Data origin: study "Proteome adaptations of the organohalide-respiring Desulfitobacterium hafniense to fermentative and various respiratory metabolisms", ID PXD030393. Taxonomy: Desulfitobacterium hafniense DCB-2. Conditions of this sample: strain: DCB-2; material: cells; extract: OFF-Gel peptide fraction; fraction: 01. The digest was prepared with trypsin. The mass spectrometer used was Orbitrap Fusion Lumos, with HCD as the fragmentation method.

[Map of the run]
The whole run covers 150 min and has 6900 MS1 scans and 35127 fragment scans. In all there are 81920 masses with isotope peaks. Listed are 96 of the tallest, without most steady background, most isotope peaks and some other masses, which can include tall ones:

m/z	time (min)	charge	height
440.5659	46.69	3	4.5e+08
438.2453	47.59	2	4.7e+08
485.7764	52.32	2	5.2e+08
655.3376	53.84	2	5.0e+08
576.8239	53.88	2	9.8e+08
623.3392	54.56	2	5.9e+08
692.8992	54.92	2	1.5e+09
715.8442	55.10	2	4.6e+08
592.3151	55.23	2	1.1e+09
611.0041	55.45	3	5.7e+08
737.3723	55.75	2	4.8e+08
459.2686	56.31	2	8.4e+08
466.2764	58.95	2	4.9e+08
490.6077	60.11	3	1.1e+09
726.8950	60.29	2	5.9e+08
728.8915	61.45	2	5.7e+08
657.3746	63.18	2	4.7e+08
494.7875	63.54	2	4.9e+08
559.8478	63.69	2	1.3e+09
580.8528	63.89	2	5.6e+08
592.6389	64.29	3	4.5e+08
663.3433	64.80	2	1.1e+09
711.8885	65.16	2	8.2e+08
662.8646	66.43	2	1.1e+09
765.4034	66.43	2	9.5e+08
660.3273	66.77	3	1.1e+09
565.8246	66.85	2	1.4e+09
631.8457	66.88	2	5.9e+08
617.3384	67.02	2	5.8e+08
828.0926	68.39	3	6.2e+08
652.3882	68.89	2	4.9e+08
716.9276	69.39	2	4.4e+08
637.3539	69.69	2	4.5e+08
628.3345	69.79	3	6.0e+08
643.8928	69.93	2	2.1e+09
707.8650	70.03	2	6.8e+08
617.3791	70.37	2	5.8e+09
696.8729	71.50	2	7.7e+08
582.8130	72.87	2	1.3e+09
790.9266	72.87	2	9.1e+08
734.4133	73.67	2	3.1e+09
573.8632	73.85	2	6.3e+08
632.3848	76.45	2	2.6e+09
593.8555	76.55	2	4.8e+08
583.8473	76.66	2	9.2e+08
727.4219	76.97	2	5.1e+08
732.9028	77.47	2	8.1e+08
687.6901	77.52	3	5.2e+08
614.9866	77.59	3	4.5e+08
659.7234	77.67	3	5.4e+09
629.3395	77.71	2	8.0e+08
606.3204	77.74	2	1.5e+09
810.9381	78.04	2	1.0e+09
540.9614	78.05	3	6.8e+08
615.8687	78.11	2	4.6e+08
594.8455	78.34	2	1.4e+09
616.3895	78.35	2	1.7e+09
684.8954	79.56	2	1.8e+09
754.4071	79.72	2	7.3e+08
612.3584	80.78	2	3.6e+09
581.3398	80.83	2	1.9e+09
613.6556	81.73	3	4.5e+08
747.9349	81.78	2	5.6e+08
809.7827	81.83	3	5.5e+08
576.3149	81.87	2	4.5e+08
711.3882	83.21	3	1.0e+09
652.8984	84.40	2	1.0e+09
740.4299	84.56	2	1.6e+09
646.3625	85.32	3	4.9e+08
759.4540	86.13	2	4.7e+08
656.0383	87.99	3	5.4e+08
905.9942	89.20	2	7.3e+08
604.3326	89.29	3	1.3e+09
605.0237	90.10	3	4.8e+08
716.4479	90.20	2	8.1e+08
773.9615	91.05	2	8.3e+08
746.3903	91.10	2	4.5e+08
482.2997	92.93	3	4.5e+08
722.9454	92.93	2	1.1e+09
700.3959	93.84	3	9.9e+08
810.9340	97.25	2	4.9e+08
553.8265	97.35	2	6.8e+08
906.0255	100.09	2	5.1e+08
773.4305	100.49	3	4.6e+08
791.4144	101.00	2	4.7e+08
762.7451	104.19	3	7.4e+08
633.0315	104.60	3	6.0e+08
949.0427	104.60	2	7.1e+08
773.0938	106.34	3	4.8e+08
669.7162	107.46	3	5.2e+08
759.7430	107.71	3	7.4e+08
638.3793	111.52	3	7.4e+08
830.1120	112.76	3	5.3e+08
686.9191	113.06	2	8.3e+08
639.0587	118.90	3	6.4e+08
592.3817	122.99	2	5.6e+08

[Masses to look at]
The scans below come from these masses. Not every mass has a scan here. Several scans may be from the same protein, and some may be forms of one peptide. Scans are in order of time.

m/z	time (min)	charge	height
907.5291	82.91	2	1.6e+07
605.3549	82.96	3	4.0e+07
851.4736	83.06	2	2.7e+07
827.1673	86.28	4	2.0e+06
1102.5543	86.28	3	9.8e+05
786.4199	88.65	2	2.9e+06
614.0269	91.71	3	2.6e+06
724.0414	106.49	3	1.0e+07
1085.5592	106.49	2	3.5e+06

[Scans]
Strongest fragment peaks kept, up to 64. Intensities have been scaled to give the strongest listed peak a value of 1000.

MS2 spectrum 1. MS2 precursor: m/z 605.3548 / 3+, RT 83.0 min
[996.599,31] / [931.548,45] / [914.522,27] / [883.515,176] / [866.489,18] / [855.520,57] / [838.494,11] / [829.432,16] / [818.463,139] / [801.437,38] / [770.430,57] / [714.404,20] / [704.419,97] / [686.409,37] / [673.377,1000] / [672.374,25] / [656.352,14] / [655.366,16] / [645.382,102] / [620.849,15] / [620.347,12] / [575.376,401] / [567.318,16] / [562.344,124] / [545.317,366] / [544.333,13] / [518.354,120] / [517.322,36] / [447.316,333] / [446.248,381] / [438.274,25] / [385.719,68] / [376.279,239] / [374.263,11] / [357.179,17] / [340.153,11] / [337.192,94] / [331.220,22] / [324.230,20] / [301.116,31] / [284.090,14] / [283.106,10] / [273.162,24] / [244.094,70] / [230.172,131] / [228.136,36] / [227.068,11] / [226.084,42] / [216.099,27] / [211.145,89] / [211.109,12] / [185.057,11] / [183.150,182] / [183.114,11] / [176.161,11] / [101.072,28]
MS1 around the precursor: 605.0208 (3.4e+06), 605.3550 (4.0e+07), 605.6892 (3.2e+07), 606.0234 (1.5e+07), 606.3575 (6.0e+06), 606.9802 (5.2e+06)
Fragment matches: 376.279: y1 | 447.316: y2 | 518.354: y3 | 575.376: y4 | 704.419: y5 | 818.463: y6 | 931.548: y7 | 331.220: b1 | 446.248: b2 | 545.317: b3 | 673.377: b4 | 770.430: b5 | 883.515: b6 | 996.599: b7 | 686.409: y5-H2O | 801.437: y6-NH3 | 914.522: y7-NH3 | 562.344: y9-H2O(2+) | 655.366: b4-H2O | 656.352: b4-NH3 | 866.489: b6-NH3 | 517.322: a3 | 645.382: a4 | 855.520: a6 | 183.150: internal PL-CO | 211.145: internal PL | 216.099: internal NE-CO | 226.084: internal NE-H2O | 228.136: internal VQ | 244.094: internal NE | 283.106: internal NEG-H2O | 301.116: internal NEG | 324.230: internal PLL | 357.179: internal LNE | 438.274: internal VQPL | 567.318: internal PLLNE | 101.072: Imm-Q | 230.172: whole tag
Leading candidate: [TMT6plex]-TDVQPLLNEGAAK[TMT6plex]
ID confidence: secure, 99%
Lower-ranked matches: -

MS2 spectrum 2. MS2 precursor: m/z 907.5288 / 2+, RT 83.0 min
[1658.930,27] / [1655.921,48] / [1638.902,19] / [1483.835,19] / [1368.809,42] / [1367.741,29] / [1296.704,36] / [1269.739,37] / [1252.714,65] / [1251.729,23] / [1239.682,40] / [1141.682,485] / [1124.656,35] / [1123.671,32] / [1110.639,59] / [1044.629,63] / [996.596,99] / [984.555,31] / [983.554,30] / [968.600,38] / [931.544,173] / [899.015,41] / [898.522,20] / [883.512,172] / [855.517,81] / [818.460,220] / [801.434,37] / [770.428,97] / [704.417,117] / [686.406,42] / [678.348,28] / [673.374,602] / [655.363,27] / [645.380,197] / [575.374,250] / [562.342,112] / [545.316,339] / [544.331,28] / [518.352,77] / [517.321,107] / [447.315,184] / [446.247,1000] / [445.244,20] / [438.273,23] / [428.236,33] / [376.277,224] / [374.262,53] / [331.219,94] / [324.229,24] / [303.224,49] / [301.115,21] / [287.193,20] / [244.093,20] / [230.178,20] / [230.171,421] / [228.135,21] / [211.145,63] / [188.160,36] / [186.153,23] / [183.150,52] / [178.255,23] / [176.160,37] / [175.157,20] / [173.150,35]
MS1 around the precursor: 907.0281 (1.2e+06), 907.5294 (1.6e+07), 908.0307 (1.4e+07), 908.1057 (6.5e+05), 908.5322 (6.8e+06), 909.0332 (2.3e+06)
Same neutral mass as scan 1, at another charge and at about the same time. The peaks in common include scan 1's b7, y1, y2, y3, y4, y5, y6 and y7.
Fragment matches: 376.277: y1 | 447.315: y2 | 518.352: y3 | 575.374: y4 | 704.417: y5 | 818.460: y6 | 931.544: y7 | 1044.629: y8 | 1141.682: y9 | 1269.739: y10 | 1368.809: y11 | 1483.835: y12 | 331.219: b1 | 446.247: b2 | 545.316: b3 | 673.374: b4 | 770.428: b5 | 883.512: b6 | 996.596: b7 | 1110.639: b8 | 1239.682: b9 | 1296.704: b10 | 1367.741: b11 | 686.406: y5-H2O | 801.434: y6-NH3 | 1123.671: y9-H2O | 1124.656: y9-NH3 | 562.342: y9-H2O(2+) | 1251.729: y10-H2O | 1252.714: y10-NH3 | 428.236: b2-H2O | 655.363: b4-H2O | 303.224: a1 | 517.321: a3 | 645.380: a4 | 855.517: a6 | 968.600: a7 | 898.522: p-H2O(2+) | 899.015: p-NH3(2+) | 183.150: internal PL-CO | 211.145: internal PL | 228.135: internal VQ | 244.093: internal NE | 301.115: internal NEG | 324.229: internal PLL | 438.273: internal VQPL | 230.171: whole tag
Leading candidate: [TMT6plex]-TDVQPLLNEGAAK[TMT6plex]
ID confidence: secure, 99%
Lower-ranked matches: -

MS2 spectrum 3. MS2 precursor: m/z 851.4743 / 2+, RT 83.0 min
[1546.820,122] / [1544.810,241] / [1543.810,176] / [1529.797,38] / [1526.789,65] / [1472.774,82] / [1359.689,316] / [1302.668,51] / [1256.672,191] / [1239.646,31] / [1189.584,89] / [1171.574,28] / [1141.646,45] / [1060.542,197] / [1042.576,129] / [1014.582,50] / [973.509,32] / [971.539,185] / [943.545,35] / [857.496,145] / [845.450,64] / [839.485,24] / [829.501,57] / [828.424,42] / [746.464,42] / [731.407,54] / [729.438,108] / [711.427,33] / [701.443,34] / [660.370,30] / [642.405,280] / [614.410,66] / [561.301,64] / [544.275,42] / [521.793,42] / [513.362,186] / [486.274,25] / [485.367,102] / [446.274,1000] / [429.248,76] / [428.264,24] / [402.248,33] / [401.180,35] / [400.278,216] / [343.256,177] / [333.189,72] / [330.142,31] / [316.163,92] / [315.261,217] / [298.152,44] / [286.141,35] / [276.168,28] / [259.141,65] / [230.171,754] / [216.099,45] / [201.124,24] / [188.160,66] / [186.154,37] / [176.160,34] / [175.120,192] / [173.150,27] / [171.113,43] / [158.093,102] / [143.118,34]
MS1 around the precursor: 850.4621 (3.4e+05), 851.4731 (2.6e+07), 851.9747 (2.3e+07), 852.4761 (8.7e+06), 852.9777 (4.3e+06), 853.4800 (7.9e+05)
Fragment matches: 175.120: y1 | 276.168: y2 | 333.189: y3 | 446.274: y4 | 561.301: y5 | 660.370: y6 | 731.407: y7 | 845.450: y8 | 973.509: y9 | 1060.542: y10 | 1189.584: y11 | 1302.668: y12 | 1359.689: y13 | 343.256: b1 | 400.278: b2 | 513.362: b3 | 642.405: b4 | 729.438: b5 | 857.496: b6 | 971.539: b7 | 1042.576: b8 | 1141.646: b9 | 1256.672: b10 | 158.093: y1-NH3 | 259.141: y2-NH3 | 316.163: y3-NH3 | 428.264: y4-H2O | 429.248: y4-NH3 | 544.275: y5-NH3 | 828.424: y8-NH3 | 1171.574: y11-H2O | 711.427: b5-H2O | 839.485: b6-H2O | 1239.646: b10-NH3 | 315.261: a1 | 485.367: a3 | 614.410: a4 | 701.443: a5 | 829.501: a6 | 943.545: a7 | 1014.582: a8 | 143.118: internal GL-CO | 171.113: internal GL | 216.099: internal SQ | 286.141: internal AVD | 330.142: internal SQN | 401.180: internal SQNA | 230.171: whole tag
Leading candidate: [TMT6plex]-IGLESQNAVDLGTR
ID confidence: secure, 99%
Lower-ranked matches: -

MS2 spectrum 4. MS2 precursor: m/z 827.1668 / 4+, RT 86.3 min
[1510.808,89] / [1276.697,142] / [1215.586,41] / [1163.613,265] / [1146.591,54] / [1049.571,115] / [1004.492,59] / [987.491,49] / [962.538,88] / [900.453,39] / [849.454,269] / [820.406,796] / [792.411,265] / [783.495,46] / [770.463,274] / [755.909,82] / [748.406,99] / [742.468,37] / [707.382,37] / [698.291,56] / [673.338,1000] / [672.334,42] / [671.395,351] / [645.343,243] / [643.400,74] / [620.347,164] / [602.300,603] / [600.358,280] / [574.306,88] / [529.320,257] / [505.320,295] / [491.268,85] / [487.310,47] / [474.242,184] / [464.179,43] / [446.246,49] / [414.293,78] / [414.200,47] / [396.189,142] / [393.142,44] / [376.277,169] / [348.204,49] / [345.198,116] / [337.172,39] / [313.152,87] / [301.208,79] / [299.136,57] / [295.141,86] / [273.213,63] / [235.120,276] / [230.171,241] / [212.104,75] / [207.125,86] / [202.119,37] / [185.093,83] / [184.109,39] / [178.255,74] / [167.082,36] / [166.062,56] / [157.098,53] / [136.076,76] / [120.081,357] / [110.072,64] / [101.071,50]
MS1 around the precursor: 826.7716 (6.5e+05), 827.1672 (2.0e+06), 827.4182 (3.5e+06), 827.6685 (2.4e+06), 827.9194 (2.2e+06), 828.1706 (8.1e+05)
Fragment matches: 376.277: y1 | 505.320: y2 | 620.347: y3 | 748.406: y4 | 849.454: y5 | 962.538: y6 | 1049.571: y7 | 1163.613: y8 | 1276.697: y9 | 707.382: y10(2+) | 1510.808: y11 | 755.909: y11(2+) | 987.491: y15(2+) | 345.198: b1 | 474.242: b2 | 602.300: b3 | 673.338: b4 | 820.406: b5 | 1004.492: b7 | 487.310: y2-H2O | 1146.591: y8-NH3 | 1215.586: b9-H2O | 446.246: a2 | 574.306: a3 | 645.343: a4 | 792.411: a5 | 157.098: internal PS-CO | 167.082: internal PS-H2O | 185.093: internal PS | 207.125: internal PH-CO | 235.120: internal PH | 295.141: internal PSQ-H2O | 313.152: internal PSQ | 348.204: internal PHI | 393.142: internal YDN | 414.200: internal PSQT | 464.179: internal YDNA | 101.071: Imm-Q | 110.072: Imm-H | 120.081: Imm-F | 136.076: Imm-Y | 230.171: whole tag
Leading candidate: [TMT6plex]-DEQAFPSQTVYDNAPHINSITQDEK[TMT6plex]
ID confidence: secure, 99%
Lower-ranked matches: -

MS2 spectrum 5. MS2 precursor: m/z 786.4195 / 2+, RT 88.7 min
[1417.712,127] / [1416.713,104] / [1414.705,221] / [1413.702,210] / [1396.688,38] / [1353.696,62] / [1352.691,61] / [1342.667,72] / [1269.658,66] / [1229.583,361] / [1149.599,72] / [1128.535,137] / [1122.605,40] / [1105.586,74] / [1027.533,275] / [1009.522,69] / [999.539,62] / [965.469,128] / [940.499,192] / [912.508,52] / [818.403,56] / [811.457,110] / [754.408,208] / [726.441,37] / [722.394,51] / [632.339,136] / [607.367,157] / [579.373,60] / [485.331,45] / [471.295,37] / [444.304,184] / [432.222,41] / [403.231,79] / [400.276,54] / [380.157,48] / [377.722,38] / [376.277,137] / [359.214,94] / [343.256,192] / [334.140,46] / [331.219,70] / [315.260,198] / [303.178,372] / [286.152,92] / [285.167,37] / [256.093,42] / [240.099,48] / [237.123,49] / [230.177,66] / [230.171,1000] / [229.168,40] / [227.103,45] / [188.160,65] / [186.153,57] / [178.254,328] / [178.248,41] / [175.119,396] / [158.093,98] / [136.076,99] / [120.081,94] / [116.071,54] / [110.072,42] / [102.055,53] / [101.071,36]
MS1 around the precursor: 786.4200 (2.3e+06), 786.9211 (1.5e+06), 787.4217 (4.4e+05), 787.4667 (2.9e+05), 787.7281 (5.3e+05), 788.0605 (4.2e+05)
Fragment matches: 175.119: y1 | 303.178: y2 | 432.222: y3 | 632.339: y5 | 818.403: y7 | 965.469: y8 | 1128.535: y9 | 1229.583: y10 | 343.256: b1 | 444.304: b2 | 607.367: b3 | 811.457: b5 | 940.499: b6 | 1027.533: b7 | 1269.658: b9 | 158.093: y1-NH3 | 285.167: y2-H2O | 286.152: y2-NH3 | 1009.522: b7-H2O | 1122.605: b8-H2O | 315.260: a1 | 579.373: a3 | 912.508: a6 | 999.539: a7 | 334.140: internal FGE | 101.071: Imm-Q | 102.055: Imm-E | 120.081: Imm-F | 136.076: Imm-Y | 230.171: whole tag
Leading candidate: [TMT6plex]-ITYFGESIEQR
ID confidence: secure, 99%
Lower-ranked matches: -

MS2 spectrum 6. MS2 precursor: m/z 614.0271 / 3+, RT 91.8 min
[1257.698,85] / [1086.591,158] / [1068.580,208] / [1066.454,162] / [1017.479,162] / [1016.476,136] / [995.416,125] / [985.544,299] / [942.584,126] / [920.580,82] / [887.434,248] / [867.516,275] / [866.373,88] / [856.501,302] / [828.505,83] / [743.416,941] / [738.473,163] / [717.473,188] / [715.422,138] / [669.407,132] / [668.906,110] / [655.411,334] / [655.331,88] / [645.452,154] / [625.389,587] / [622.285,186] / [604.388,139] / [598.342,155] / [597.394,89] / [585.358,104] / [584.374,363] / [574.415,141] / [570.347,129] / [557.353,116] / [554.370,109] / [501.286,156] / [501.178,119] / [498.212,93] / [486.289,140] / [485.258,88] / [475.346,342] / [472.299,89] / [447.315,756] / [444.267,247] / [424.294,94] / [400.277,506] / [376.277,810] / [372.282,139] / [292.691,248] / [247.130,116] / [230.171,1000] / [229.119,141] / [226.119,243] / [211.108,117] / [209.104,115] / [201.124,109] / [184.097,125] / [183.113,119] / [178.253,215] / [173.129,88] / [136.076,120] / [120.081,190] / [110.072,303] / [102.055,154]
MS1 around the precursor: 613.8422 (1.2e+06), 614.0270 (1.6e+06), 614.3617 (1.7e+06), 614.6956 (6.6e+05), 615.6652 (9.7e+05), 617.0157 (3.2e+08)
Fragment matches: 376.277: y1 | 447.315: y2 | 584.374: y3 | 292.691: y3(2+) | 655.411: y4 | 444.267: b2 | 557.353: b3 | 743.416: b5 | 856.501: b6 | 985.544: b7 | 1086.591: b8 | 1068.580: b8-H2O | 715.422: a5 | 828.505: a6 | 102.055: Imm-E | 110.072: Imm-H | 230.171: whole tag
Leading candidate: [TMT6plex]-VDIGEIETVAHAK[TMT6plex]
ID confidence: secure, 99%
Lower-ranked matches: -

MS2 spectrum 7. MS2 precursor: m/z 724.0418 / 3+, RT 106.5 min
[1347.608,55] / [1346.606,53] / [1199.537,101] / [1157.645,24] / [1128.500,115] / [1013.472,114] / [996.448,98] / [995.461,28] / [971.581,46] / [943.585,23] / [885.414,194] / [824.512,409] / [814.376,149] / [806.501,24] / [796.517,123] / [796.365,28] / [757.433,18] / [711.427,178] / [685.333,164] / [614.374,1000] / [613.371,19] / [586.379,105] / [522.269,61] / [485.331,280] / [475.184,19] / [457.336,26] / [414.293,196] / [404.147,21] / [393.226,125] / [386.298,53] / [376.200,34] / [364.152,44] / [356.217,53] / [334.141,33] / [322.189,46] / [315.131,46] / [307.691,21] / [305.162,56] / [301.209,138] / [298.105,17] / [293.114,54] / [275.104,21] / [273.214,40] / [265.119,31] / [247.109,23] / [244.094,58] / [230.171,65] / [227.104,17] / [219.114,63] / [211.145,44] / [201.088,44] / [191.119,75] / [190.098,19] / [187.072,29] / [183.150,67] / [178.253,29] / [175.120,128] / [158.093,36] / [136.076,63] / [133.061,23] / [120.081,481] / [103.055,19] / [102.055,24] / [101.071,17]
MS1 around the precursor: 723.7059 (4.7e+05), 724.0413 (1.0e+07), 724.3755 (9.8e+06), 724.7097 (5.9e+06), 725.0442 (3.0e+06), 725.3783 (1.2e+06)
Fragment matches: 175.120: y1 | 322.189: y2 | 393.226: y3 | 522.269: y4 | 685.333: y5 | 814.376: y6 | 885.414: y7 | 1013.472: y8 | 1128.500: y9 | 1199.537: y10 | 1346.606: y11 | 301.209: b1 | 414.293: b2 | 485.331: b3 | 614.374: b4 | 711.427: b5 | 824.512: b6 | 971.581: b7 | 1157.645: b9 | 158.093: y1-NH3 | 305.162: y2-NH3 | 376.200: y3-NH3 | 796.365: y6-H2O | 995.461: y8-H2O | 996.448: y8-NH3 | 806.501: b6-H2O | 273.214: a1 | 386.298: a2 | 457.336: a3 | 586.379: a4 | 796.517: a6 | 943.585: a7 | 183.150: internal PL-CO | 187.072: internal AD | 191.119: internal FA-CO | 201.088: internal AE | 211.145: internal PL | 219.114: internal FA | 227.104: internal EP | 244.094: internal DQ | 265.119: internal EY-CO | 275.104: internal EY-H2O | 293.114: internal EY | 315.131: internal ADQ | 334.141: internal FAD | 364.152: internal AEY | 101.071: Imm-Q | 102.055: Imm-E | 120.081: Imm-F | 136.076: Imm-Y | 230.171: whole tag | 1347.608: y11 M+1
Leading candidate: [TMT6plex]-AIAEPLFADQAEYEAFR
ID confidence: secure, 99%
Lower-ranked matches: -

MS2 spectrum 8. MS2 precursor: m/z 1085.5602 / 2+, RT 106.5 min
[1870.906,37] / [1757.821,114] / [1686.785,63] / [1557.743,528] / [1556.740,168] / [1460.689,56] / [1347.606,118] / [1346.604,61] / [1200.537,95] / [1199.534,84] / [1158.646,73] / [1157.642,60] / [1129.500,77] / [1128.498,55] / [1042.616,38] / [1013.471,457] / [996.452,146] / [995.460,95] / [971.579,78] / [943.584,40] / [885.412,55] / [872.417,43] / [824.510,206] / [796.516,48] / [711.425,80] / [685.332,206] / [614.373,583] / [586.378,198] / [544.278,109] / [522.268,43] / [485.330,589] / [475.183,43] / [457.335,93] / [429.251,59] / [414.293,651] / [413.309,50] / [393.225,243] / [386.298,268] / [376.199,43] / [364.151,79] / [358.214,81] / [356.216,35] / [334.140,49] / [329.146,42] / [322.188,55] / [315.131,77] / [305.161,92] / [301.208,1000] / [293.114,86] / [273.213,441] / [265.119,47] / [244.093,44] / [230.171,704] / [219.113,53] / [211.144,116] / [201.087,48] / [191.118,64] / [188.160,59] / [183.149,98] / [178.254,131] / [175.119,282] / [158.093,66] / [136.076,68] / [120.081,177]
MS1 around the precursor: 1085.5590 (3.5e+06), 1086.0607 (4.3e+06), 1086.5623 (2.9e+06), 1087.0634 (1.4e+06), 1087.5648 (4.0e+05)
Same neutral mass as scan 7, at another charge and at about the same time. Shared peaks include that scan's y3, y4, y5, y7, y8, y9, y10 and y11.
Fragment matches: 175.119: y1 | 322.188: y2 | 393.225: y3 | 522.268: y4 | 685.332: y5 | 885.412: y7 | 1013.471: y8 | 1128.498: y9 | 1199.534: y10 | 1346.604: y11 | 1556.740: y13 | 301.208: b1 | 414.293: b2 | 485.330: b3 | 614.373: b4 | 711.425: b5 | 824.510: b6 | 971.579: b7 | 1042.616: b8 | 1157.642: b9 | 158.093: y1-NH3 | 305.161: y2-NH3 | 376.199: y3-NH3 | 995.460: y8-H2O | 996.452: y8-NH3 | 273.213: a1 | 386.298: a2 | 457.335: a3 | 586.378: a4 | 796.516: a6 | 943.584: a7 | 183.149: internal PL-CO | 191.118: internal FA-CO | 201.087: internal AE | 211.144: internal PL | 219.113: internal FA | 244.093: internal DQ | 265.119: internal EY-CO | 293.114: internal EY | 315.131: internal ADQ | 329.146: internal QAE | 334.140: internal FAD | 358.214: internal PLF | 364.151: internal AEY | 429.251: internal PLFA | 544.278: internal PLFAD | 120.081: Imm-F | 136.076: Imm-Y | 230.171: whole tag | 1129.500: y9 M+1 | 1158.646: b9 M+1 | 1200.537: y10 M+1
Leading candidate: [TMT6plex]-AIAEPLFADQAEYEAFR
ID confidence: secure, 99%
Lower-ranked matches: -

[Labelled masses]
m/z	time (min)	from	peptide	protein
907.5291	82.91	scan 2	[TMT6plex]-TDVQPLLNEGAAK[TMT6plex]	CoA-substrate-specific enzyme activase (B8FYN3)
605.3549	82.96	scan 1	[TMT6plex]-TDVQPLLNEGAAK[TMT6plex]	CoA-substrate-specific enzyme activase (B8FYN3)
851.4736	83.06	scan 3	[TMT6plex]-IGLESQNAVDLGTR	CoA-substrate-specific enzyme activase (B8FYN3)
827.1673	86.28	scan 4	[TMT6plex]-DEQAFPSQTVYDNAPHINSITQDEK[TMT6plex]	CoA-substrate-specific enzyme activase (B8FYN3)
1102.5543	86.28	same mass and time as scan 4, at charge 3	[TMT6plex]-DEQAFPSQTVYDNAPHINSITQDEK[TMT6plex]	CoA-substrate-specific enzyme activase (B8FYN3)
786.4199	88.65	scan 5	[TMT6plex]-ITYFGESIEQR	CoA-substrate-specific enzyme activase (B8FYN3)
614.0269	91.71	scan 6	[TMT6plex]-VDIGEIETVAHAK[TMT6plex]	CoA-substrate-specific enzyme activase (B8FYN3)
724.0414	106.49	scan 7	[TMT6plex]-AIAEPLFADQAEYEAFR	CoA-substrate-specific enzyme activase (B8FYN3)
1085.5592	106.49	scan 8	[TMT6plex]-AIAEPLFADQAEYEAFR	CoA-substrate-specific enzyme activase (B8FYN3)

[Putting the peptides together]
- Scans 1, 2, 3, 4, 5, 6, 7 and 8: 6 peptides of CoA-substrate-specific enzyme activase (Dhaf_2933, B8FYN3). These scans cover residues 110-120, 170-182, 259-300, 394-406 and 470-483 of its 1415 residues.